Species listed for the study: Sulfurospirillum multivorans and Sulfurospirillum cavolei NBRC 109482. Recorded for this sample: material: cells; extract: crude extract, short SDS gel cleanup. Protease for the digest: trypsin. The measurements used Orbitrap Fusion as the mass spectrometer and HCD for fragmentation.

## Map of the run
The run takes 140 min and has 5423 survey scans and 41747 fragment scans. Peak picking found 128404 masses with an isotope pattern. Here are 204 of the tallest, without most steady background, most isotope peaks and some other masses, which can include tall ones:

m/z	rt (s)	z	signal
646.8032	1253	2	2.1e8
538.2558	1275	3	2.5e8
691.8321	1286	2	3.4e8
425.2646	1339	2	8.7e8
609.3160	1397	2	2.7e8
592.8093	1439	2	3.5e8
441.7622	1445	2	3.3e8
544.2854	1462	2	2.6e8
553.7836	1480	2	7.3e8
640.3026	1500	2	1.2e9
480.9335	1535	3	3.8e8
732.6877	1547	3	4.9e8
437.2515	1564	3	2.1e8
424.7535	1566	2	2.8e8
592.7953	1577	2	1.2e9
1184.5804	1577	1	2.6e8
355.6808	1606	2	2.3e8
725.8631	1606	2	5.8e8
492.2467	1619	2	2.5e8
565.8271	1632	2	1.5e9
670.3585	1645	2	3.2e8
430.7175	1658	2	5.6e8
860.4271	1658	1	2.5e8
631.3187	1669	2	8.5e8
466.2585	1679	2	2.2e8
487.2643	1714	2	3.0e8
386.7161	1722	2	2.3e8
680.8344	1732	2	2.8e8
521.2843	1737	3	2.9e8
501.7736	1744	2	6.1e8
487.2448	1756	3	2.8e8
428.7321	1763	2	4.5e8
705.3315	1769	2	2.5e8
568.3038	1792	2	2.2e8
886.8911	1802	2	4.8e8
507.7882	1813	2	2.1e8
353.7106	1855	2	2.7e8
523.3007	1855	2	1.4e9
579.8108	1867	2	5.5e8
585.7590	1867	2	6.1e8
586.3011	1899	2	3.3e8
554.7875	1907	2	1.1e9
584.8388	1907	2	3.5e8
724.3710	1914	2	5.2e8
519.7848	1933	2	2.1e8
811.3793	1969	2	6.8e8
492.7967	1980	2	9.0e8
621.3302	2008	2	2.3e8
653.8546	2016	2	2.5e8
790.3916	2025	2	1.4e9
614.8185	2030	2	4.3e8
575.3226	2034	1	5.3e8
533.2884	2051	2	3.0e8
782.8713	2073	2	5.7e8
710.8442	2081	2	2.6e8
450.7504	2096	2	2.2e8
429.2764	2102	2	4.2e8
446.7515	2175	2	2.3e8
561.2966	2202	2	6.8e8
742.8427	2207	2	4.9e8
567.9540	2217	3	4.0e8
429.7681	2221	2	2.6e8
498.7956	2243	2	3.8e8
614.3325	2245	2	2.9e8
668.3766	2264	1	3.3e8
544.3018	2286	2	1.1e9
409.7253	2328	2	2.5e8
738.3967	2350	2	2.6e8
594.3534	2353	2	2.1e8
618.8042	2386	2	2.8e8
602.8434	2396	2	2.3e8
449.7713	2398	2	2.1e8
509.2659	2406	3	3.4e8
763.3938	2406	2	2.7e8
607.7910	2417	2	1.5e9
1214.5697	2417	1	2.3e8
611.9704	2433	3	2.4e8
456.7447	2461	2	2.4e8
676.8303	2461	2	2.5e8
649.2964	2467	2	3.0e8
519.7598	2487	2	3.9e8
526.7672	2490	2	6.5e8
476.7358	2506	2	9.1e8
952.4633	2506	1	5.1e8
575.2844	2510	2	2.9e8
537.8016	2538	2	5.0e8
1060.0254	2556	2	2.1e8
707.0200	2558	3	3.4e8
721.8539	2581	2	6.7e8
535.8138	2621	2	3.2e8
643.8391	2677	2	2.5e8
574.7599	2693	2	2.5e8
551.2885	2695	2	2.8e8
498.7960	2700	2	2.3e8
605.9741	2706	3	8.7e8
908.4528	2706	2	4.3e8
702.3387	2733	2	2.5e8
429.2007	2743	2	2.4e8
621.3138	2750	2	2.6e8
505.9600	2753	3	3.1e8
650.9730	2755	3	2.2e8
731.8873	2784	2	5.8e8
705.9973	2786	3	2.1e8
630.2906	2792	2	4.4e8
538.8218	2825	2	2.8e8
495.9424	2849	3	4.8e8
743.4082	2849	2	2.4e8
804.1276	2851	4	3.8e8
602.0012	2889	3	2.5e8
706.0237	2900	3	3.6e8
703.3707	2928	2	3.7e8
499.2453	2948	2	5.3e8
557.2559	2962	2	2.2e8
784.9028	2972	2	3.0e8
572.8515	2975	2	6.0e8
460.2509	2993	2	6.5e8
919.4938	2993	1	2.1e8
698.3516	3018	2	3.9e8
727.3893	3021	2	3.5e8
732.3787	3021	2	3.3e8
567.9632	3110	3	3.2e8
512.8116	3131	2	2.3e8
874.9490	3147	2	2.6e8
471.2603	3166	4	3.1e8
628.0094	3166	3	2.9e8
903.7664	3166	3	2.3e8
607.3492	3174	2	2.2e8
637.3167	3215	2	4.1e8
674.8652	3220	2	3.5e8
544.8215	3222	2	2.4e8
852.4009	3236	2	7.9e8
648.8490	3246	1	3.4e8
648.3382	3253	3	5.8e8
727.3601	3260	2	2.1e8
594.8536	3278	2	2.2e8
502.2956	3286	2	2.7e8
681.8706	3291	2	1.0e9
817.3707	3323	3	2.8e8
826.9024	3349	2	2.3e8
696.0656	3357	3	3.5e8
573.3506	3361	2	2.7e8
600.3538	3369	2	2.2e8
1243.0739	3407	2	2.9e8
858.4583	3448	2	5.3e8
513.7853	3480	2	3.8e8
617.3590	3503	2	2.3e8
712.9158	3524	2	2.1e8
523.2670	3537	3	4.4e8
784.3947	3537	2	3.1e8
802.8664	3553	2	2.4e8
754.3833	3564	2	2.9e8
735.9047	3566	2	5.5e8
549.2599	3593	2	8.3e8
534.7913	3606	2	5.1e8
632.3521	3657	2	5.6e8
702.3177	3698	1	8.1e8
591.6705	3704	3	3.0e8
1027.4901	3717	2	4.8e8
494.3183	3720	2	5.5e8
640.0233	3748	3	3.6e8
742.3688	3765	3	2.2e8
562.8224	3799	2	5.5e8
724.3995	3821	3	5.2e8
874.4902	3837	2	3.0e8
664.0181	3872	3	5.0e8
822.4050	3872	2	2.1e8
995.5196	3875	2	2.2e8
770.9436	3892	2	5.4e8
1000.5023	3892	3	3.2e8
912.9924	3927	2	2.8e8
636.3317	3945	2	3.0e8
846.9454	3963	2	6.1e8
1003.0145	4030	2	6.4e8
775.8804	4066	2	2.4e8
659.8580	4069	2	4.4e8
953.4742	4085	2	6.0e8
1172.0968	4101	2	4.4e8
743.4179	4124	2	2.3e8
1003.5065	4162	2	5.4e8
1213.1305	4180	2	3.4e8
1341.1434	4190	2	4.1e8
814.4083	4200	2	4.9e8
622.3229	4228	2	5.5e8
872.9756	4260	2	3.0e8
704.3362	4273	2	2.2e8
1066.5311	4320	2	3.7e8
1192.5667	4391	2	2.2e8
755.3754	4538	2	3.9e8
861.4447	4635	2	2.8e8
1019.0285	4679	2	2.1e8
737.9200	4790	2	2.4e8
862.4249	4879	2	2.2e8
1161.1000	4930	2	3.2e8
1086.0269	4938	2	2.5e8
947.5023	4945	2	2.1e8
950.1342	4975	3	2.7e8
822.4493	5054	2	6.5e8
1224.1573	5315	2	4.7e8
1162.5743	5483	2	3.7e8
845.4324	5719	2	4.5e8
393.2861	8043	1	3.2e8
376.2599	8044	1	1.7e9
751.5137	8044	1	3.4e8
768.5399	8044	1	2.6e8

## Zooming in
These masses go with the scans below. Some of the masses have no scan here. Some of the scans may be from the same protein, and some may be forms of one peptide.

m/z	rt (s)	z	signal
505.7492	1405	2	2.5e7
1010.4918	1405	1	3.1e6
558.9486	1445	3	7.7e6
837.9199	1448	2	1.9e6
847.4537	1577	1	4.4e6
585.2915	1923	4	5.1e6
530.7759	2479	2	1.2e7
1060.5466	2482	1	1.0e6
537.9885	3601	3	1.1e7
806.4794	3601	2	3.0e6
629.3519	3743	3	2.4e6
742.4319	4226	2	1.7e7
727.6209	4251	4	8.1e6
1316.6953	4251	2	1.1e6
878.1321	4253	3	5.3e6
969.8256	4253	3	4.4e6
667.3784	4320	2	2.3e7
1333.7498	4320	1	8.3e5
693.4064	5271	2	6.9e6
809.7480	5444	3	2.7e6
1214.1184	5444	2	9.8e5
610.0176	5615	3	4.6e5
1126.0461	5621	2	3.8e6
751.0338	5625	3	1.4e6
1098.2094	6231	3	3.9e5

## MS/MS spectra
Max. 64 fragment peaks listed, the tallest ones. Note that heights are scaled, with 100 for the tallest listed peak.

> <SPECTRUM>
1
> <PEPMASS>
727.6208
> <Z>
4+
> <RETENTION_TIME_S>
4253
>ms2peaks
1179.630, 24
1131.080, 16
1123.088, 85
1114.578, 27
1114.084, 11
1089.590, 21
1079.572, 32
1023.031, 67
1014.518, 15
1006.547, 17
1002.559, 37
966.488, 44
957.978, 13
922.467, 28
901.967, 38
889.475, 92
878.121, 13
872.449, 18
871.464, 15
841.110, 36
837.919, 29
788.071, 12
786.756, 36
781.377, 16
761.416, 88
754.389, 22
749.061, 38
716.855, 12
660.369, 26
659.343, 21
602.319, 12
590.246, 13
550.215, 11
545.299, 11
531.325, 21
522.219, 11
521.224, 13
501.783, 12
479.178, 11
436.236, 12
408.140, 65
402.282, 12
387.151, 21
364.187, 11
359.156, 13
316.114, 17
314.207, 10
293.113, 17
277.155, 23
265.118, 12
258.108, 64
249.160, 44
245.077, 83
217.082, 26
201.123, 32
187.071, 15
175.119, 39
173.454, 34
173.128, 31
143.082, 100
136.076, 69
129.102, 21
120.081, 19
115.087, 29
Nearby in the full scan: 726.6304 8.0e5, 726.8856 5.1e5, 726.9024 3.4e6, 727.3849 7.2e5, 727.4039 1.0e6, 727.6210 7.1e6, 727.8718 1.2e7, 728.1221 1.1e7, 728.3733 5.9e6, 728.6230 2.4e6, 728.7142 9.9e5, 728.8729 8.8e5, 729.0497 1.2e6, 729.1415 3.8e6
Assignment: AADEYLSILEKLEDNNSLQTEEVKR (99%)
Protein: ATP binding protein (SMUL_2548, A0AA86AMX1)
Ion assignments: a2 = 115.087, imm. Y = 136.076, b2 = 143.082, internal-LS-CO = 173.128, y1 = 175.119, internal-AD = 187.071, internal-LS = 201.123, internal-DE-CO = 217.082, internal-DE = 245.077, internal-YL-CO = 249.160, b3 = 258.108, internal-EY-CO = 265.118, internal-YL = 277.155, internal-EY = 293.113, internal-LSI = 314.207, internal-ADE = 316.114, a4 = 359.156, internal-YLS = 364.187, b4 = 387.151, y3 = 402.282, internal-DEY = 408.140, y7-H2O 2+ = 436.236, internal-ADEY = 479.178, y8 2+ = 501.783, internal-DEYL = 521.224, a5 = 522.219, y4 = 531.325, y9 2+ = 545.299, b5 = 550.215, y10 2+ = 602.319, y11 2+ = 659.343, y5 = 660.369, y12 2+ = 716.855, y19 3+ = 749.061, y6 = 761.416, y13 2+ = 781.377, y20 3+ = 786.756, y14 2+ = 837.919, y21 3+ = 841.110, y7-H2O = 871.464, y7-NH3 = 872.449, y7 = 889.475, y15 2+ = 901.967, y23 3+ = 922.467, y16-NH3 2+ = 957.978, y16 2+ = 966.488, y8 = 1002.559, y17-NH3 2+ = 1014.518, y17 2+ = 1023.031, y18 2+ = 1079.572, y9 = 1089.590, y19-H2O 2+ = 1114.084, y19-NH3 2+ = 1114.578, y19 2+ = 1123.088, y20 2+ = 1179.630

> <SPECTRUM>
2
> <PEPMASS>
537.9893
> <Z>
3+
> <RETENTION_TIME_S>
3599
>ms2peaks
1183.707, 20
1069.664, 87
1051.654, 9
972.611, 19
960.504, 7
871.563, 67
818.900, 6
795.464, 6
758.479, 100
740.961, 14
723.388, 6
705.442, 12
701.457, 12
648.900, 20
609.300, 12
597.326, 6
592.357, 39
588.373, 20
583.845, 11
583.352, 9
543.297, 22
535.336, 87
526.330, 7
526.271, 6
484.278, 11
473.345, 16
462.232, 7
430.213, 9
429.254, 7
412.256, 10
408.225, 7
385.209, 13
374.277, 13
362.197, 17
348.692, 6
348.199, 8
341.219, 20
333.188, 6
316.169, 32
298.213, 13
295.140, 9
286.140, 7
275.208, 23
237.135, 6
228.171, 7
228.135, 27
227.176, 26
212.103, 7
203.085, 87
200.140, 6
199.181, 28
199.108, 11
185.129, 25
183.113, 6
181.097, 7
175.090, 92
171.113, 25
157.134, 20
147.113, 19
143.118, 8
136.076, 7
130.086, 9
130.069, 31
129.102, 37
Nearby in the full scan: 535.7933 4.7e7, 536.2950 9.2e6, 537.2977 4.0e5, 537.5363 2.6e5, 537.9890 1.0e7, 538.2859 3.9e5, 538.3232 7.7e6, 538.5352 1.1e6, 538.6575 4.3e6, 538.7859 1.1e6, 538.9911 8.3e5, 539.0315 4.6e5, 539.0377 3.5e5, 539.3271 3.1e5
Assignment: MAILNPTLGLDVVKK (99%)
Protein: ATP binding protein (SMUL_2548, A0AA86AMX1)
Ion assignments: y1-H2O = 129.102, y1-NH3 = 130.086, internal-LG-CO = 143.118, y1 = 147.113, internal-AI-CO = 157.134, internal-LG = 171.113, a2 = 175.090, internal-PT-H2O = 181.097, internal-AI = 185.129, internal-PT = 199.108, internal-IL-CO = 199.181, internal-LN-CO = 200.140, b2 = 203.085, internal-NP = 212.103, internal-IL = 227.176, internal-LN = 228.135, internal-VK = 228.171, y2 = 275.208, internal-GLD = 286.140, internal-AIL = 298.213, b3 = 316.169, internal-ILN = 341.219, y3 = 374.277, internal-GLDV = 385.209, internal-AILN = 412.256, b4 = 429.254, y4 = 473.345, b5-NH3 = 526.271, y10-H2O 2+ = 526.330, y10 2+ = 535.336, b5 = 543.297, y11-H2O 2+ = 583.352, y11-NH3 2+ = 583.845, y5 = 588.373, y11 2+ = 592.357, internal-PTLGLD = 597.326, y12 2+ = 648.900, y6 = 701.457, y13 2+ = 705.442, b7-H2O = 723.388, y14 2+ = 740.961, y7 = 758.479, y8 = 871.563, y9 = 972.611, y10-H2O = 1051.654, y10 = 1069.664, y11 = 1183.707

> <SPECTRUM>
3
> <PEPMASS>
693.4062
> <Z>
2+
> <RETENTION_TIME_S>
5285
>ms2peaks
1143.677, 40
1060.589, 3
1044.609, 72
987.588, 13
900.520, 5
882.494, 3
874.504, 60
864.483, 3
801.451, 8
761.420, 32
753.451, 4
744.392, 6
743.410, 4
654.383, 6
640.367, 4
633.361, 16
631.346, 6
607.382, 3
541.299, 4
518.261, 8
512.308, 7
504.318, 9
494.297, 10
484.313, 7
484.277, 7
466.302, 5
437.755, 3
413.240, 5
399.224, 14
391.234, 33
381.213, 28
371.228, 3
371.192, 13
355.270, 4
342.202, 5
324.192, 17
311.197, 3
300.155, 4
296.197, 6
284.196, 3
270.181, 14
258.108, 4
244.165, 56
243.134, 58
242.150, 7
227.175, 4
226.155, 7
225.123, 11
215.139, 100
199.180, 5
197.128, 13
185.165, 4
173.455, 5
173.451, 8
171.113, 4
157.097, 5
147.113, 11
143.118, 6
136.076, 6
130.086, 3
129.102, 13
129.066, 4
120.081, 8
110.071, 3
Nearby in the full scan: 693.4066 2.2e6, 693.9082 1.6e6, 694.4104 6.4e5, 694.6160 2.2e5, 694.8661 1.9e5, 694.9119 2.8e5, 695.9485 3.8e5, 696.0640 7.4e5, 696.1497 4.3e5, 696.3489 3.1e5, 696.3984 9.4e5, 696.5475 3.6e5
Assignment: EIVGLLQELFPK (99%)
Protein: ATP binding protein (SMUL_2548, A0AA86AMX1)
Ion assignments: imm. F = 120.081, y1-H2O = 129.102, y1-NH3 = 130.086, internal-GL-CO = 143.118, y1 = 147.113, internal-VG = 157.097, internal-GL = 171.113, internal-LL-CO = 199.180, a2 = 215.139, b2-H2O = 225.123, y2-H2O = 226.155, internal-LL = 227.175, internal-LQ = 242.150, b2 = 243.134, y2 = 244.165, internal-QE = 258.108, internal-IVG = 270.181, internal-GLL = 284.196, b3-H2O = 324.192, b3 = 342.202, internal-LQE = 371.192, a4 = 371.228, y6 2+ = 381.213, y3 = 391.234, b4 = 399.224, y7 2+ = 437.755, internal-LLQE = 484.277, a5 = 484.313, y8 2+ = 494.297, y4 = 504.318, b5 = 512.308, internal-QELF = 518.261, b6-H2O = 607.382, y5 = 633.361, y6-H2O = 743.410, y6-NH3 = 744.392, b7 = 753.451, y6 = 761.420, b8-H2O = 864.483, y7 = 874.504, b8 = 882.494, y8 = 987.588, y9 = 1044.609, y10 = 1143.677

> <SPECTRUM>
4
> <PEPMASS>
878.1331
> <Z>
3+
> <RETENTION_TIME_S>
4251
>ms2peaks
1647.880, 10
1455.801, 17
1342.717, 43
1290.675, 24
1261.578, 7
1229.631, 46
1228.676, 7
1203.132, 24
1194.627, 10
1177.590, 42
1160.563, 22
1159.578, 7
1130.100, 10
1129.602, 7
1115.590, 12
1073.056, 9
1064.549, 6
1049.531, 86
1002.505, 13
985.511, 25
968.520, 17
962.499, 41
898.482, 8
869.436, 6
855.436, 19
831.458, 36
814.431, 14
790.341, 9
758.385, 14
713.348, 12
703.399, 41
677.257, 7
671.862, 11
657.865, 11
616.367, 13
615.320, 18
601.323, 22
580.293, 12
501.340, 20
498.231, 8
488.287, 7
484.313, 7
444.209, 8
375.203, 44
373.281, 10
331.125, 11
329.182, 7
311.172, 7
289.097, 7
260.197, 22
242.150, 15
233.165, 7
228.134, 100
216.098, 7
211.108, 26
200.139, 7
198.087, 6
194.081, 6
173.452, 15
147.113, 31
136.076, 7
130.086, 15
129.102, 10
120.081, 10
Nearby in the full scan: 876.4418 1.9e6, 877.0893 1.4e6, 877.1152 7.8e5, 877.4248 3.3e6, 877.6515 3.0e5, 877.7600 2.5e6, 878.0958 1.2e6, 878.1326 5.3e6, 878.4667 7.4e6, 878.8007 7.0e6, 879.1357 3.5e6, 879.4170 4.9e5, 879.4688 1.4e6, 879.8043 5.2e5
Assignment: VQFIATTHSPFIIQSMQSDQIIK (99%)
Protein: ATP binding protein (SMUL_2548, A0AA86AMX1)
Ion assignments: imm. F = 120.081, y1-H2O = 129.102, y1-NH3 = 130.086, y1 = 147.113, internal-QS-H2O = 198.087, a2 = 200.139, b2-NH3 = 211.108, internal-QS = 216.098, b2 = 228.134, internal-IQ = 242.150, y2 = 260.197, internal-IQS-H2O = 311.172, internal-IQS = 329.182, internal-QSD = 331.125, y3 = 373.281, b3 = 375.203, internal-SDQI = 444.209, y4-NH3 = 484.313, b4 = 488.287, y4 = 501.340, y10-H2O 2+ = 580.293, b11 2+ = 615.320, y5 = 616.367, b12 2+ = 671.862, y6 = 703.399, y7-NH3 = 814.431, y7 = 831.458, b8 = 898.482, y8 = 962.499, b9 = 985.511, y9 = 1049.531, b10-H2O = 1064.549, y19 2+ = 1073.056, y20 2+ = 1129.602, y20 2+ iso1 = 1130.100, y10-H2O = 1159.578, y10-NH3 = 1160.563, y10 = 1177.590, y21-NH3 2+ = 1194.627, y21 2+ = 1203.132, b11 = 1229.631, y11 = 1290.675, b12 = 1342.717, b13 = 1455.801, y14 = 1647.880

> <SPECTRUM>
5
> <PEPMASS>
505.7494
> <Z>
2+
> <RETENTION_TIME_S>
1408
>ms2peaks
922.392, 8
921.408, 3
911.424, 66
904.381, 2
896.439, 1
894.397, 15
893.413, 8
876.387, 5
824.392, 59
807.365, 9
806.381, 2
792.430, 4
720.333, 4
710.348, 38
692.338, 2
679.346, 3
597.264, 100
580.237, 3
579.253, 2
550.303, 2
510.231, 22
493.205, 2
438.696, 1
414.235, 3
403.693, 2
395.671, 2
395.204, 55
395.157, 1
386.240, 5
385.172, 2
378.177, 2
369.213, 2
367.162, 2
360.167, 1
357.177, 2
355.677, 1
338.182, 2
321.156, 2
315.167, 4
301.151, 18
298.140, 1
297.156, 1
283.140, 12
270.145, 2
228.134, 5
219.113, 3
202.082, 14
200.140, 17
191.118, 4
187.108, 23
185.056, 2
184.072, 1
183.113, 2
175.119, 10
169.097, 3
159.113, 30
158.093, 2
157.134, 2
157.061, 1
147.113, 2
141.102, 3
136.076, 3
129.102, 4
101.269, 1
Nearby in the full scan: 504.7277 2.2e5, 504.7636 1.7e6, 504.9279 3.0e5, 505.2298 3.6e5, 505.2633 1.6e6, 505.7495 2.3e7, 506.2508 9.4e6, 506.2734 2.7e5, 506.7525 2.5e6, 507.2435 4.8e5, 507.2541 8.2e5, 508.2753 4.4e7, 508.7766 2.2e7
Assignment: VSNLSDGYR (99%)
Protein: ATP binding protein (SMUL_2548, A0AA86AMX1)
Ion assignments: imm. Y = 136.076, y1-NH3 = 158.093, a2 = 159.113, b2-H2O = 169.097, y1 = 175.119, internal-SN-H2O = 184.072, b2 = 187.108, internal-NL-CO = 200.140, internal-SN = 202.082, internal-NL = 228.134, b3-H2O = 283.140, internal-SNL-H2O = 297.156, b3 = 301.151, internal-SNL = 315.167, y2-NH3 = 321.156, y2 = 338.182, y6 2+ = 355.677, y3-NH3 = 378.177, a4 = 386.240, y3 = 395.204, y7-H2O 2+ = 403.693, b4 = 414.235, y4-NH3 = 493.205, y4 = 510.231, y5-H2O = 579.253, y5-NH3 = 580.237, y5 = 597.264, y6-H2O = 692.338, y6 = 710.348, y7-H2O = 806.381, y7-NH3 = 807.365, y7 = 824.392, y8-H2O = 893.413, y8-NH3 = 894.397, y8 = 911.424

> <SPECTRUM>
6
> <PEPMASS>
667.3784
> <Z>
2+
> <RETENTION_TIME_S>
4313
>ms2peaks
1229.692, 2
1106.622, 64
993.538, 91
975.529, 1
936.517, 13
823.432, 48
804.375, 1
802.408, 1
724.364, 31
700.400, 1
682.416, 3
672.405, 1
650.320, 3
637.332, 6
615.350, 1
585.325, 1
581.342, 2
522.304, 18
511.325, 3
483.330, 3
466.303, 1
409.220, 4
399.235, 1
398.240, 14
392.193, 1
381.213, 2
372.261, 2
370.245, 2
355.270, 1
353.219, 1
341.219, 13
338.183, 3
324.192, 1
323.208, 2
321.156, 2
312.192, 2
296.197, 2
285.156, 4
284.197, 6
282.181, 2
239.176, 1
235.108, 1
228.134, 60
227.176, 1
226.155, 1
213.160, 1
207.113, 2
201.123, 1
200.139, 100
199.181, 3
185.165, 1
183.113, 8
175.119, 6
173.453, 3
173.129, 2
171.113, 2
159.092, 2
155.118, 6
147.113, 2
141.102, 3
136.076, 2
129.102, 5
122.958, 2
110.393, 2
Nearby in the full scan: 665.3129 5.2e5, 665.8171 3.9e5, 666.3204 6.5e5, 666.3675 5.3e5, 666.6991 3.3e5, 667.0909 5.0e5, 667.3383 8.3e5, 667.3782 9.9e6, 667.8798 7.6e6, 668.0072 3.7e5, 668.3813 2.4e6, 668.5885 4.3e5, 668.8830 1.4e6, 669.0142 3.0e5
Assignment: NIIGIVSDIAYR (99%)
Protein: ATP binding protein (SMUL_2548, A0AA86AMX1)
Ion assignments: imm. Y = 136.076, internal-IG = 171.113, y1 = 175.119, internal-IV-CO = 185.165, internal-II-CO = 199.181, a2 = 200.139, internal-AY-CO = 207.113, internal-IV = 213.160, internal-II = 227.176, b2 = 228.134, internal-AY = 235.108, internal-IIG = 284.197, y2-NH3 = 321.156, b3-H2O = 323.208, b3-NH3 = 324.192, y2 = 338.183, b3 = 341.219, a4 = 370.245, b4-NH3 = 381.213, y3-NH3 = 392.193, b4 = 398.240, y3 = 409.220, a5 = 483.330, b5 = 511.325, y4 = 522.304, y5 = 637.332, y6 = 724.364, y7 = 823.432, y8 = 936.517, y9-H2O = 975.529, y9 = 993.538, y10 = 1106.622

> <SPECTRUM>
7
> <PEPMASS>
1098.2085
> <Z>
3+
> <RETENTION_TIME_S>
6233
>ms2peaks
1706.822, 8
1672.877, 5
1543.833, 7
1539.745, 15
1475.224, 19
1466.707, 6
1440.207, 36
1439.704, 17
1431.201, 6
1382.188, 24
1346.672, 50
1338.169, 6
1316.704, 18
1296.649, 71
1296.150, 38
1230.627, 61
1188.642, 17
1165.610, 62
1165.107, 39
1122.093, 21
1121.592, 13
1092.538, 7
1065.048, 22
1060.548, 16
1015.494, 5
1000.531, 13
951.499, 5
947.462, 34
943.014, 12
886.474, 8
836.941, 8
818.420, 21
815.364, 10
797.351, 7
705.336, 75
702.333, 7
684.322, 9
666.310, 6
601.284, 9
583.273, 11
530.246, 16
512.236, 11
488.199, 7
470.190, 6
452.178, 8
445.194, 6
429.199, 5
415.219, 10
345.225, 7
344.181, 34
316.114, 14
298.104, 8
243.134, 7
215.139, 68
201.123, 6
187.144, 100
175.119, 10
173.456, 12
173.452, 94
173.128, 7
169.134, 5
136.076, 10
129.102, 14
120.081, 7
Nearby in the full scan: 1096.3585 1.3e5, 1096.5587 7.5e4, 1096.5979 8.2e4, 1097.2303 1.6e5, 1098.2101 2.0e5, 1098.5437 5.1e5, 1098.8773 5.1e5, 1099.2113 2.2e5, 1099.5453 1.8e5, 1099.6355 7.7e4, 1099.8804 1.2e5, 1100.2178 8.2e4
Assignment: TLEADATMMSIEDIVENIQKIELPQMSSR (99%)
Protein: ATP binding protein (SMUL_2548, A0AA86AMX1)
Ion assignments: internal-SI-CO = 173.128, y1 = 175.119, a2 = 187.144, internal-SI = 201.123, b2 = 215.139, internal-LE = 243.134, internal-EAD-H2O = 298.104, internal-EAD = 316.114, b3 = 344.181, b4 = 415.219, internal-LEAD = 429.199, internal-SIED = 445.194, b5-H2O = 512.236, b5 = 530.246, b6-H2O = 583.273, b6 = 601.284, b7-H2O = 684.322, b7 = 702.333, y6 = 705.336, b8-H2O = 815.364, y7 = 818.420, y14 2+ = 836.941, y15 2+ = 886.474, y16 2+ = 943.014, y8 = 947.462, y17 2+ = 1000.531, y9 = 1060.548, y18 2+ = 1065.048, precursor-NH3 3+ = 1092.538, y19 2+ = 1121.592, y19 2+ iso1 = 1122.093, y20 2+ = 1165.107, y20 2+ iso1 = 1165.610, y10 = 1188.642, y21 2+ = 1230.627, y22 2+ = 1296.150, y22 2+ iso1 = 1296.649, y11 = 1316.704, y23-NH3 2+ = 1338.169, y23 2+ = 1346.672, y24 2+ = 1382.188, y25-NH3 2+ = 1431.201, y25 2+ = 1439.704, y25 2+ iso1 = 1440.207, y26-NH3 2+ = 1466.707, y26 2+ = 1475.224, y27 2+ = 1539.745, y13 = 1543.833, y14 = 1672.877

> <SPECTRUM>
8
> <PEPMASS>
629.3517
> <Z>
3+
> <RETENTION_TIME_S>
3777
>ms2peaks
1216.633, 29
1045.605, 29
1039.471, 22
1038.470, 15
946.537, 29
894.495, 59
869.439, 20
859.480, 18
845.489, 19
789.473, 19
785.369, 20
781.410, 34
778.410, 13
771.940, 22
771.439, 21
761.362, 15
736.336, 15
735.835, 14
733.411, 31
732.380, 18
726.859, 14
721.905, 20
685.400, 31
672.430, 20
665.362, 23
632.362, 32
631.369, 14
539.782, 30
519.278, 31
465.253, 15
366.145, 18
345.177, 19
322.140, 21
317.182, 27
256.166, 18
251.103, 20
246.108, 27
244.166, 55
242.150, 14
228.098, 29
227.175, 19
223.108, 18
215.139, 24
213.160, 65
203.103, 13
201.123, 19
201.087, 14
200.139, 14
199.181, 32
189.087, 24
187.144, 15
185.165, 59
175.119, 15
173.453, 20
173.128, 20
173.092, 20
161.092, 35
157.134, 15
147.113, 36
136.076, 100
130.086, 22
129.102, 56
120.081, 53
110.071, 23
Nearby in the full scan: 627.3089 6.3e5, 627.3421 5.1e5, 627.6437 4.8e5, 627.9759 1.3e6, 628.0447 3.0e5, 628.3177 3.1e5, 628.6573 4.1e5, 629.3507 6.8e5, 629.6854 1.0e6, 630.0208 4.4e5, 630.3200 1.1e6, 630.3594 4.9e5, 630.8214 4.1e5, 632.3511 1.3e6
Assignment: TSGVVLIDEIDLHLHPK (99%)
Protein: ATP binding protein (SMUL_2548, A0AA86AMX1)
Ion assignments: imm. H = 110.071, y1-H2O = 129.102, y1-NH3 = 130.086, y1 = 147.113, a2 = 161.092, b2 = 189.087, b3-H2O = 228.098, y2 = 244.166, b3 = 246.108, internal-GVV = 256.166, a4 = 317.182, b4 = 345.177, y5 = 631.369, y11 2+ = 665.362, y12 2+ = 721.905, y13 2+ = 771.439, y13 2+ iso1 = 771.940, y7 = 859.480, y10 = 1216.633

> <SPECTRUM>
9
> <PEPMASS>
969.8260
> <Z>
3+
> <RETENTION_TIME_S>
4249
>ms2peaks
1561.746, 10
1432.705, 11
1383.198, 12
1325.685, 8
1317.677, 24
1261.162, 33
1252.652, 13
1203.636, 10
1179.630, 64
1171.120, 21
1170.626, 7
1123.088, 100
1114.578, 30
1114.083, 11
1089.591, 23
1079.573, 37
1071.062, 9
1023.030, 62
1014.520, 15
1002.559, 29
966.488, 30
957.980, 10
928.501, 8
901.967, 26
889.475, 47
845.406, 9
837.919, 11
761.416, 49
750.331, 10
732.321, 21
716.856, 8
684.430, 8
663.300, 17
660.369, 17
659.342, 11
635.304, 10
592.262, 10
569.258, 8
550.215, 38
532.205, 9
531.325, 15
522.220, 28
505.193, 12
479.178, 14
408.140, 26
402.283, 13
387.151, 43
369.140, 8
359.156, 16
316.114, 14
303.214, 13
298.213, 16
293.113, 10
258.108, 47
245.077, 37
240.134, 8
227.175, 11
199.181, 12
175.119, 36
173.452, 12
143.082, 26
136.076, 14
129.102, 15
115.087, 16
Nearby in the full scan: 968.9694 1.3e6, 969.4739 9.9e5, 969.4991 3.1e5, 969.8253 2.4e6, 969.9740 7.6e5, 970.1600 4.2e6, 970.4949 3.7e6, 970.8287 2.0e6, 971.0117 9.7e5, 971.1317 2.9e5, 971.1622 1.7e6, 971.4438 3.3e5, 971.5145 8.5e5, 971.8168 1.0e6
The same neutral mass as scan 1, at another charge and at about the same time. The peaks in common include that scan's y12 2+, y14 2+, y15 2+, y16 2+, y17 2+, y18 2+, y19 2+ and y20 2+.
Assignment: AADEYLSILEKLEDNNSLQTEEVKR (99%)
Protein: ATP binding protein (SMUL_2548, A0AA86AMX1)
Ion assignments: a2 = 115.087, imm. Y = 136.076, b2 = 143.082, y1 = 175.119, internal-IL-CO = 199.181, internal-IL = 227.175, internal-DE = 245.077, b3 = 258.108, internal-EY = 293.113, y2 = 303.214, internal-ADE = 316.114, a4 = 359.156, b4-H2O = 369.140, b4 = 387.151, y3 = 402.283, internal-DEY = 408.140, internal-ADEY = 479.178, a5 = 522.220, y4 = 531.325, b5-H2O = 532.205, b5 = 550.215, a6 = 635.304, y11 2+ = 659.342, y5 = 660.369, b6 = 663.300, y12 2+ = 716.856, b7-H2O = 732.321, b7 = 750.331, y6 = 761.416, y14 2+ = 837.919, b8-H2O = 845.406, y7 = 889.475, y15 2+ = 901.967, y16-NH3 2+ = 957.980, y16 2+ = 966.488, y8 = 1002.559, y17-NH3 2+ = 1014.520, y17 2+ = 1023.030, y18-NH3 2+ = 1071.062, y18 2+ = 1079.573, y9 = 1089.591, y19-H2O 2+ = 1114.083, y19-NH3 2+ = 1114.578, y19 2+ = 1123.088, y20-H2O 2+ = 1170.626, y20-NH3 2+ = 1171.120, y20 2+ = 1179.630, y10 = 1203.636, y21-NH3 2+ = 1252.652, y21 2+ = 1261.162, y11 = 1317.677, y22 2+ = 1325.685, y23 2+ = 1383.198, y12 = 1432.705, y13 = 1561.746

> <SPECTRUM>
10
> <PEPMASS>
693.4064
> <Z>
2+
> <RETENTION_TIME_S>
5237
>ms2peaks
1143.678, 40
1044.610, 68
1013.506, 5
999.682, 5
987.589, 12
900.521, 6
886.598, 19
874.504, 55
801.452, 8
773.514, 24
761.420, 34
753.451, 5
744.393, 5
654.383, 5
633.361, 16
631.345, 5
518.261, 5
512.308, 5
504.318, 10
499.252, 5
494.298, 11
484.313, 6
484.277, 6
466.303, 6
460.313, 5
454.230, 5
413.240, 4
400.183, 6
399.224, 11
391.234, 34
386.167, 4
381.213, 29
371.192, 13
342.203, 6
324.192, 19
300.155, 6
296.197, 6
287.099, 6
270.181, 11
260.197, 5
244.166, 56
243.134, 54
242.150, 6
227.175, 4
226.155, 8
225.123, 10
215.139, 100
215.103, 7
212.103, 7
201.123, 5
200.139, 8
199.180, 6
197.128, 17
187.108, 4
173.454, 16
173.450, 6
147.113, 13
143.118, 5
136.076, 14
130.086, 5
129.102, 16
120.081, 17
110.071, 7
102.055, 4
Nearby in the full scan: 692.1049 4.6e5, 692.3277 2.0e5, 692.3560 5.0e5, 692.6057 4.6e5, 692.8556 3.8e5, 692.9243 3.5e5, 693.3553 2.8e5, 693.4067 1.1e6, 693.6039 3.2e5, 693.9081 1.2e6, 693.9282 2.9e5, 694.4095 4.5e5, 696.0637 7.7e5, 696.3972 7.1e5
Same precursor as scan 3. Recurring here: that scan's y5, y6, y6 2+, y7, y8, y8 2+, y9 and y10.
Assignment: EIVGLLQELFPK (99%)
Protein: ATP binding protein (SMUL_2548, A0AA86AMX1)
Ion assignments: a1 = 102.055, imm. F = 120.081, y1-H2O = 129.102, y1-NH3 = 130.086, y1 = 147.113, internal-LL-CO = 199.180, a2 = 215.139, b2-H2O = 225.123, y2-H2O = 226.155, internal-LL = 227.175, internal-LQ = 242.150, b2 = 243.134, y2 = 244.166, internal-IVG = 270.181, b3-H2O = 324.192, b3 = 342.203, internal-LQE = 371.192, y6 2+ = 381.213, y3 = 391.234, b4 = 399.224, internal-LLQE = 484.277, a5 = 484.313, y8 2+ = 494.298, y4 = 504.318, b5 = 512.308, internal-QELF = 518.261, y5 = 633.361, y6-NH3 = 744.393, b7 = 753.451, y6 = 761.420, y7 = 874.504, y8 = 987.589, y9 = 1044.610, y10 = 1143.678

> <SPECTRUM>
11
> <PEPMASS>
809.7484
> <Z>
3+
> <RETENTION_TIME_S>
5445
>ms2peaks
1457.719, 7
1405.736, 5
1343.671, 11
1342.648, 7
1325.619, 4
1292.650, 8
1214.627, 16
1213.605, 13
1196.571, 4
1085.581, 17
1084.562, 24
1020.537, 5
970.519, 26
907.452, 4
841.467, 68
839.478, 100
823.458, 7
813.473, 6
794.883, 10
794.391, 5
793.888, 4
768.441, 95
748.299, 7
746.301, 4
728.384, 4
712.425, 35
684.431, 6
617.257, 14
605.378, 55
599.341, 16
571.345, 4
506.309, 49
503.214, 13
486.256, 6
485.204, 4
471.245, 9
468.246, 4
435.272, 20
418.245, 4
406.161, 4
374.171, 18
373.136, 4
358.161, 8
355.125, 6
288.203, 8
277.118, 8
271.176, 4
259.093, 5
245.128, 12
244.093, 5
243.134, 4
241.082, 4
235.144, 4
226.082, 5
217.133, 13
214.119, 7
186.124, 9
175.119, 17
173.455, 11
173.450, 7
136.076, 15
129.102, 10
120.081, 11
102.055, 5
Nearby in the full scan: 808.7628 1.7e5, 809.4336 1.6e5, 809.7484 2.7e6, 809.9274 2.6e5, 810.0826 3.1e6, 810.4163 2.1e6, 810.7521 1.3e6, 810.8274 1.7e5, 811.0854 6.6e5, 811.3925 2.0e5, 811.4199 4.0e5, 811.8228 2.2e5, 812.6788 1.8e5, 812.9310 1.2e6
Assignment: KLDELIEPFEENMAYVAFLR (99%)
Protein: ATP binding protein (SMUL_2548, A0AA86AMX1)
Ion assignments: imm. E = 102.055, imm. F = 120.081, imm. Y = 136.076, y1 = 175.119, internal-PF-CO = 217.133, internal-EN-H2O = 226.082, internal-EE-H2O = 241.082, internal-EL = 243.134, internal-EN = 244.093, internal-PF = 245.128, internal-EE = 259.093, y2-NH3 = 271.176, internal-FE = 277.118, y2 = 288.203, internal-EEN-H2O = 355.125, internal-LDE = 358.161, internal-EEN = 373.136, internal-EPF = 374.171, internal-FEE = 406.161, y3-NH3 = 418.245, y3 = 435.272, b4-H2O = 468.246, internal-LDEL = 471.245, b4 = 486.256, internal-EPFE = 503.214, y4 = 506.309, a5 = 571.345, b5 = 599.341, y5 = 605.378, internal-PFEEN = 617.257, a6 = 684.431, b6 = 712.425, internal-PFEENM = 748.299, y6 = 768.441, y13 2+ = 793.888, y13 2+ iso1 = 794.391, b13 2+ = 794.883, a7 = 813.473, b7-H2O = 823.458, y7 = 839.478, b7 = 841.467, y8 = 970.519, y9 = 1084.562, b9 = 1085.581, y10-NH3 = 1196.571, y10 = 1213.605, b10 = 1214.627, y11-NH3 = 1325.619, y11 = 1342.648, b11 = 1343.671, b12 = 1457.719
Further peaks fit a co-eluting peptide: NVLSNALDLVFEER/2 at m/z 809.93, with b2 = 214.119, y7 = 907.452, y8 = 1020.537, y11 = 1292.650, y12 = 1405.736

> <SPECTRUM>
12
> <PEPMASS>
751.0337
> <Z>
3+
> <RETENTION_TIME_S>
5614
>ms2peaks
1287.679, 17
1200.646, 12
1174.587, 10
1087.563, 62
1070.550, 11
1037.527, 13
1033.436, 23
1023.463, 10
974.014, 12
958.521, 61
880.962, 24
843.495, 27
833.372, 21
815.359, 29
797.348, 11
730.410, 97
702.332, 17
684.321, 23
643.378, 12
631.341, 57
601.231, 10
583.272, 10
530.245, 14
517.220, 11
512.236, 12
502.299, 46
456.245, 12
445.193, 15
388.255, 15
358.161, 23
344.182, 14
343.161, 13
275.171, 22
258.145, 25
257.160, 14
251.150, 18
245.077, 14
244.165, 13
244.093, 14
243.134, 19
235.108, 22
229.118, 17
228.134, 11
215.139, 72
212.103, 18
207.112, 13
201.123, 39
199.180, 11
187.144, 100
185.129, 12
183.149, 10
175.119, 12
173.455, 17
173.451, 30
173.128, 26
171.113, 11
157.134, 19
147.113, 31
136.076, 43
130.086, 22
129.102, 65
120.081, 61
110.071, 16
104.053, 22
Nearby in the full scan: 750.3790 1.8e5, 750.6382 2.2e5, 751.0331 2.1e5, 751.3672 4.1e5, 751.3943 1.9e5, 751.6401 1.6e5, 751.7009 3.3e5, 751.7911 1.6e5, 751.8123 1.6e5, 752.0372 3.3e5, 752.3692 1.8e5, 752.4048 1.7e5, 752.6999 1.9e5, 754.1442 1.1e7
Relative to scan 7, this peptide measures about 1041.52 Da lighter. Shared peaks include scan 7's b2, b3, b5 and b7. Shifted by that mass: that scan's y10 to 147.113 (y1 here), y11 to 275.171 (y2 here), y13 to 502.299 (y4 here), y14 to 631.341 (y5 here).
Assignment: TLEADATMMSIEDIVENIQK (99%)
Protein: ATP binding protein (SMUL_2548, A0AA86AMX1)
Ion assignments: imm. M = 104.053, y1-H2O = 129.102, y1-NH3 = 130.086, y1 = 147.113, internal-SI-CO = 173.128, a2 = 187.144, internal-SI = 201.123, b2 = 215.139, internal-NI = 228.134, internal-DI = 229.118, internal-LE = 243.134, internal-EN = 244.093, internal-ED = 245.077, y2-H2O = 257.160, y2-NH3 = 258.145, y2 = 275.171, internal-VEN = 343.161, b3 = 344.182, internal-IED = 358.161, y3 = 388.255, internal-SIED = 445.193, internal-IVEN = 456.245, y4 = 502.299, b5-H2O = 512.236, b5 = 530.245, b6-H2O = 583.272, y5 = 631.341, b7-H2O = 684.321, b7 = 702.332, y6 = 730.410, b8-H2O = 815.359, b8 = 833.372, y7 = 843.495, y8 = 958.521, b10-H2O = 1033.436, y9 = 1087.563, y10 = 1200.646, y11 = 1287.679

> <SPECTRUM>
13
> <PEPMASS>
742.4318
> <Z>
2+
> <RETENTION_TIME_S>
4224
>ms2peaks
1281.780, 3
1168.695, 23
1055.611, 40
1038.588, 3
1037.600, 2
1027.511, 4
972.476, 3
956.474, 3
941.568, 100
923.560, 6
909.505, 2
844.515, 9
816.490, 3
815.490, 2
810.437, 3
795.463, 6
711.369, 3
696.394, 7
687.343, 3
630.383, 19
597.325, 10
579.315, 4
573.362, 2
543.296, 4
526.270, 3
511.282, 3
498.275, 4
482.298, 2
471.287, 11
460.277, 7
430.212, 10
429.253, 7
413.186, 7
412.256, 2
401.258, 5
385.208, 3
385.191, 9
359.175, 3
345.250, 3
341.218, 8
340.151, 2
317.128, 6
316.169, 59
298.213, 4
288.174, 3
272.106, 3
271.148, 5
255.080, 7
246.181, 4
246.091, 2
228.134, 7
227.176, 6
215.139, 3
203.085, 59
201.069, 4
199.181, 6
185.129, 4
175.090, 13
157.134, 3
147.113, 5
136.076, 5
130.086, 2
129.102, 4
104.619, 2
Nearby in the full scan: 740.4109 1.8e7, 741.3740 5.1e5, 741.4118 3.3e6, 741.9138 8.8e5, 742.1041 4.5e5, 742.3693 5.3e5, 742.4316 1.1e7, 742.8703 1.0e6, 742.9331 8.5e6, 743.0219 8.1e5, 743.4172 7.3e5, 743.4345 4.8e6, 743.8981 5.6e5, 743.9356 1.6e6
Relative to scan 2, this peptide measures about 128.10 Da lighter. Recurring here: that scan's b2, b3, b4, b5 and y1. Shifted by that mass: that scan's y3 to 246.181 (y2 here), y4 to 345.250 (y3 here), y5 to 460.277 (y4 here), y6 to 573.362 (y5 here), y7 to 630.383 (y6 here).
Assignment: MAILNPTLGLDVVK (99%)
Protein: ATP binding protein (SMUL_2548, A0AA86AMX1)
Ion assignments: y1-H2O = 129.102, y1-NH3 = 130.086, y1 = 147.113, internal-AI-CO = 157.134, a2 = 175.090, internal-AI = 185.129, internal-IL-CO = 199.181, b2 = 203.085, internal-TL = 215.139, internal-IL = 227.176, internal-LN = 228.134, y2 = 246.181, a3 = 288.174, internal-AIL = 298.213, b3 = 316.169, internal-ILN = 341.218, y3 = 345.250, internal-GLDV = 385.208, a4 = 401.258, internal-AILN = 412.256, b4 = 429.253, y4 = 460.277, y9 2+ = 471.287, internal-PTLGL = 482.298, b5-NH3 = 526.270, b5 = 543.296, y5 = 573.362, internal-PTLGLD = 597.325, y6 = 630.383, y8 = 844.515, y9-H2O = 923.560, y9 = 941.568, y10-H2O = 1037.600, y10-NH3 = 1038.588, y10 = 1055.611, y11 = 1168.695, y12 = 1281.780

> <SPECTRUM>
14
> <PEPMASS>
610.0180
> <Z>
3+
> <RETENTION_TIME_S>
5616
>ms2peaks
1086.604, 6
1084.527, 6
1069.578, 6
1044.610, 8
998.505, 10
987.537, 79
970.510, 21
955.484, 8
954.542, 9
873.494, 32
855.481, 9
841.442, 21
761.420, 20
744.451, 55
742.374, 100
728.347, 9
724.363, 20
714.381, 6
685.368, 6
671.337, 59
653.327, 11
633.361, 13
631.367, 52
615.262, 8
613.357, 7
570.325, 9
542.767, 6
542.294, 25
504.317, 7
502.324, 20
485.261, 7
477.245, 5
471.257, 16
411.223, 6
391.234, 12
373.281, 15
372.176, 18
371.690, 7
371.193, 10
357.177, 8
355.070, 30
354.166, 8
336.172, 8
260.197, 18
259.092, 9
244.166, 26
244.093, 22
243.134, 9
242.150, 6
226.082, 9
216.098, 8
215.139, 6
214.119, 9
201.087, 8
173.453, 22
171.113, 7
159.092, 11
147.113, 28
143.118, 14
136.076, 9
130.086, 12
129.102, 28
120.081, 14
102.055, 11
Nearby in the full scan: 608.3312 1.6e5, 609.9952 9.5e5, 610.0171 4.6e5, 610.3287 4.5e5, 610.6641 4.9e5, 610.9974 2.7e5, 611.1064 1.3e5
Compared with scan 10, this peptide measures about 442.23 Da heavier. Recurring here: that scan's y1, y2, y3, y4, y5, y6 and y9. Shifted by that mass: scan 10's b2 to 685.368 (b5 here), b5 to 954.542 (b8 here).
Assignment: WQKEIVGLLQELFPK (99%)
Protein: ATP binding protein (SMUL_2548, A0AA86AMX1)
Ion assignments: imm. E = 102.055, imm. F = 120.081, y1-H2O = 129.102, y1-NH3 = 130.086, y1 = 147.113, imm. W = 159.092, y2 = 244.166, y3 = 391.234, y4 = 504.317, y5 = 633.361, b5 = 685.368, y6 = 761.420, b8 = 954.542, y9 = 1044.610
Further peaks fit a co-eluting peptide: DGKGLAEAVNELEELLK/3 at m/z 609.99, with y2 = 260.197, y3 = 373.281, b5 = 471.257, y4 = 502.324, b6 = 542.294, y5 = 631.367, b7 = 671.337, b8 = 742.374, y6 = 744.451, b9 = 841.442, y7 = 873.494, b10 = 955.484, y8 = 987.537, b11 = 1084.527, y9 = 1086.604

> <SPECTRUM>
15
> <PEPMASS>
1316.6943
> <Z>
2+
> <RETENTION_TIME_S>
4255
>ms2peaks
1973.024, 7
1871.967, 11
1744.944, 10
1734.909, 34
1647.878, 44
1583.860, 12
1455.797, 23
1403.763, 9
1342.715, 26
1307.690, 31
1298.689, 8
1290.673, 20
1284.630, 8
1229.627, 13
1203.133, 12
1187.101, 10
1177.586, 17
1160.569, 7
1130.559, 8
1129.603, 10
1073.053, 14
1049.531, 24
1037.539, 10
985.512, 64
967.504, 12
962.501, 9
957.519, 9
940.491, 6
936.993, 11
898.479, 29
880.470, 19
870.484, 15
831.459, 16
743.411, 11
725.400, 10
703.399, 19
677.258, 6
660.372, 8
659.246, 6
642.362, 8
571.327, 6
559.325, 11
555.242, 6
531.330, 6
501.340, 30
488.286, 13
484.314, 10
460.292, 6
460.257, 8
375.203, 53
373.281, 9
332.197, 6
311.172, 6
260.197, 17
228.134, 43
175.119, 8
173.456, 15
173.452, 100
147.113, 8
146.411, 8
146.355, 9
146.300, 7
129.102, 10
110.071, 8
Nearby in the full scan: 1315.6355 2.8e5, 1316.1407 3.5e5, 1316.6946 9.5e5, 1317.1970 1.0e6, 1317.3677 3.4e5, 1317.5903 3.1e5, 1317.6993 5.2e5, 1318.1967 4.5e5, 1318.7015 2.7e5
Same neutral mass as scan 4, at another charge and at about the same time. Shared peaks include scan 4's y8, y9, y10, y11, y14, y19 2+, y20 2+ and y21 2+.
Assignment: VQFIATTHSPFIIQSMQSDQIIK (99%)
Protein: ATP binding protein (SMUL_2548, A0AA86AMX1)
Ion assignments: imm. H = 110.071, y1-H2O = 129.102, y1 = 147.113, b2 = 228.134, y2 = 260.197, internal-FIA = 332.197, y3 = 373.281, b3 = 375.203, internal-QFIA = 460.257, a4 = 460.292, y4-NH3 = 484.314, b4 = 488.286, y4 = 501.340, a5 = 531.330, b5 = 559.325, b6-H2O = 642.362, b6 = 660.372, y6 = 703.399, b7-H2O = 743.411, y7 = 831.459, a8 = 870.484, b8-H2O = 880.470, b8 = 898.479, a9 = 957.519, y8 = 962.501, b9-H2O = 967.504, b9 = 985.512, y18 2+ = 1037.539, y9 = 1049.531, y19 2+ = 1073.053, y20 2+ = 1129.603, b20 2+ = 1130.559, y10-NH3 = 1160.569, y10 = 1177.586, b21 2+ = 1187.101, y21 2+ = 1203.133, b11 = 1229.627, y11 = 1290.673, precursor-H2O 2+ = 1307.690, b12 = 1342.715, y12 = 1403.763, b13 = 1455.797, b14 = 1583.860, y14 = 1647.878, y15 = 1734.909, y16 = 1871.967, y17 = 1973.024

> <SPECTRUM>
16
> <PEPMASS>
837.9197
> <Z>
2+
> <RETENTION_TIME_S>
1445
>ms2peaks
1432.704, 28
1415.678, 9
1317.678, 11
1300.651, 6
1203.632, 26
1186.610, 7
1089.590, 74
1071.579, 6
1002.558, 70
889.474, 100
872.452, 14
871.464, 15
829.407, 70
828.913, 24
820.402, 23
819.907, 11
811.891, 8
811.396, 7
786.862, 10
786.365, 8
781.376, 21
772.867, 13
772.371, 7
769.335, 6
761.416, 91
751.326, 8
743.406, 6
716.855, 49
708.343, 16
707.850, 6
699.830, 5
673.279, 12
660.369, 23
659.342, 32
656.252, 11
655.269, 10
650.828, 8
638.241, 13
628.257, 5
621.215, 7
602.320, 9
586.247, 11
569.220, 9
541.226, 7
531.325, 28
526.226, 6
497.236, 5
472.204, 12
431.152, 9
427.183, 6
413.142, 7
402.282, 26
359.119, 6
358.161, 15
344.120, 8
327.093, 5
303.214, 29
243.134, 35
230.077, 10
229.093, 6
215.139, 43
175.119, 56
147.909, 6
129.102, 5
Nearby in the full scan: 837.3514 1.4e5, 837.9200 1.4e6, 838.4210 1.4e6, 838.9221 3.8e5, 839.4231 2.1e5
Against scan 1, this peptide measures about 1232.63 Da lighter. Shared peaks include scan 1's y6, y7, y8, y9, y10 2+, y11 2+, y12 2+ and y13 2+.
Assignment: LEDNNSLQTEEVKR (99%)
Protein: ATP binding protein (SMUL_2548, A0AA86AMX1)
Ion assignments: y1 = 175.119, a2 = 215.139, internal-NN = 229.093, internal-DN = 230.077, b2 = 243.134, y2 = 303.214, internal-DNN = 344.120, b3 = 358.161, internal-EDN = 359.119, y3 = 402.282, internal-DNNS = 431.152, b4 = 472.204, y4 = 531.325, b5-NH3 = 569.220, b5 = 586.247, y10 2+ = 602.320, y11-NH3 2+ = 650.828, b6-H2O = 655.269, b6-NH3 = 656.252, y11 2+ = 659.342, y5 = 660.369, b6 = 673.279, y12-H2O 2+ = 707.850, y12-NH3 2+ = 708.343, y12 2+ = 716.855, y6-H2O = 743.406, y6 = 761.416, b7-NH3 = 769.335, y13-H2O 2+ = 772.371, y13-NH3 2+ = 772.867, y13 2+ = 781.376, b7 = 786.365, precursor-H2O 2+ = 828.913, precursor-NH3 2+ = 829.407, y7-H2O = 871.464, y7-NH3 = 872.452, y7 = 889.474, y8 = 1002.558, y9-H2O = 1071.579, y9 = 1089.590, y10-NH3 = 1186.610, y10 = 1203.632, y11-NH3 = 1300.651, y11 = 1317.678, y12-NH3 = 1415.678, y12 = 1432.704

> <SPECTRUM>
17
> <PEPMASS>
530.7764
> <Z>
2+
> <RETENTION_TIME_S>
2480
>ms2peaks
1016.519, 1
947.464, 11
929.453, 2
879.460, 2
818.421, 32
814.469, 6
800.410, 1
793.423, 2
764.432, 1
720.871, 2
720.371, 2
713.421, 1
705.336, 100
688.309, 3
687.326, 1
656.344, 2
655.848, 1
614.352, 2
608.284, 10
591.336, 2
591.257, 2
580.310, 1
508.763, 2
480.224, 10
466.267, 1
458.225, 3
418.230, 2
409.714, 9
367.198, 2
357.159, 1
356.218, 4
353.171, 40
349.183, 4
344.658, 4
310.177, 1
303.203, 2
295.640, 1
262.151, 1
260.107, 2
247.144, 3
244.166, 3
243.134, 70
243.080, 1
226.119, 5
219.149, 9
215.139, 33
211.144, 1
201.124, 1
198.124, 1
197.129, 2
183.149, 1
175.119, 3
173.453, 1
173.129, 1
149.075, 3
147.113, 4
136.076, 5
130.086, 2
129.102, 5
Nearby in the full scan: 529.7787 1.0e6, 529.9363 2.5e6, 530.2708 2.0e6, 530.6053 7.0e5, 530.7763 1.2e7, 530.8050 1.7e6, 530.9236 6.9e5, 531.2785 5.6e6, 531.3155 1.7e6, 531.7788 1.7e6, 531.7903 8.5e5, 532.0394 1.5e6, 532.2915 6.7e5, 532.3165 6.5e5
Relative to scan 7, the neutral mass is about 2232.07 Da lighter. The peaks in common include scan 7's y1, y6, y7 and y8.
Assignment: IELPQMSSR (99%)
Protein: ATP binding protein (SMUL_2548, A0AA86AMX1)
Ion assignments: y1 = 175.119, internal-LP-CO = 183.149, internal-PQ-CO = 198.124, internal-LP = 211.144, a2 = 215.139, internal-PQ = 226.119, b2 = 243.134, internal-QM = 260.107, y2 = 262.151, y5-H2O 2+ = 295.640, y6-NH3 2+ = 344.658, y3 = 349.183, y6 2+ = 353.171, b3 = 356.218, internal-PQM = 357.159, y7 2+ = 409.714, y4 = 480.224, y5-NH3 = 591.257, y5 = 608.284, y6-H2O = 687.326, y6-NH3 = 688.309, y6 = 705.336, y7-H2O = 800.410, y7 = 818.421, y8-H2O = 929.453, y8 = 947.464

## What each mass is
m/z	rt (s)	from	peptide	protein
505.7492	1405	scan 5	VSNLSDGYR	ATP binding protein (A0AA86AMX1)
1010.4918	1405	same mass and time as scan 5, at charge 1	VSNLSDGYR	ATP binding protein (A0AA86AMX1)
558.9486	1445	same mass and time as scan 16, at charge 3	LEDNNSLQTEEVKR	ATP binding protein (A0AA86AMX1)
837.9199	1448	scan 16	LEDNNSLQTEEVKR	ATP binding protein (A0AA86AMX1)
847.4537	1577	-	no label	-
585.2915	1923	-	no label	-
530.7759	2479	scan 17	IELPQMSSR	ATP binding protein (A0AA86AMX1)
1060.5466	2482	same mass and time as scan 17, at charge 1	IELPQMSSR	ATP binding protein (A0AA86AMX1)
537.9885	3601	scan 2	MAILNPTLGLDVVKK	ATP binding protein (A0AA86AMX1)
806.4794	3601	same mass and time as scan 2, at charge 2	MAILNPTLGLDVVKK	ATP binding protein (A0AA86AMX1)
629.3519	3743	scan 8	TSGVVLIDEIDLHLHPK	ATP binding protein (A0AA86AMX1)
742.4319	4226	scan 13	MAILNPTLGLDVVK	ATP binding protein (A0AA86AMX1)
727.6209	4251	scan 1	AADEYLSILEKLEDNNSLQTEEVKR	ATP binding protein (A0AA86AMX1)
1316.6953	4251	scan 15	VQFIATTHSPFIIQSMQSDQIIK	ATP binding protein (A0AA86AMX1)
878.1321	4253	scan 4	VQFIATTHSPFIIQSMQSDQIIK	ATP binding protein (A0AA86AMX1)
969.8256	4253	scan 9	AADEYLSILEKLEDNNSLQTEEVKR	ATP binding protein (A0AA86AMX1)
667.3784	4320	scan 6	NIIGIVSDIAYR	ATP binding protein (A0AA86AMX1)
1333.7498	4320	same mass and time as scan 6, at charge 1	NIIGIVSDIAYR	ATP binding protein (A0AA86AMX1)
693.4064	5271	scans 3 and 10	EIVGLLQELFPK	ATP binding protein (A0AA86AMX1)
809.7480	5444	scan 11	KLDELIEPFEENMAYVAFLR	ATP binding protein (A0AA86AMX1)
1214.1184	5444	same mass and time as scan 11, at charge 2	KLDELIEPFEENMAYVAFLR	ATP binding protein (A0AA86AMX1)
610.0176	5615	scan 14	WQKEIVGLLQELFPK	ATP binding protein (A0AA86AMX1)
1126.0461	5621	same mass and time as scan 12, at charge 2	TLEADATMMSIEDIVENIQK	ATP binding protein (A0AA86AMX1)
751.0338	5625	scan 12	TLEADATMMSIEDIVENIQK	ATP binding protein (A0AA86AMX1)
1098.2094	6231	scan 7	TLEADATMMSIEDIVENIQKIELPQMSSR	ATP binding protein (A0AA86AMX1)

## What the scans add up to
- Scans 1, 2, 3, 4, 5, 6, 7, 8, 9, 10, 11, 12, 13, 14, 15, 16 and 17: 14 peptides of ATP binding protein (SMUL_2548, A0AA86AMX1). These scans cover residues 253-343, 350-378 and 385-429 of its 439 residues.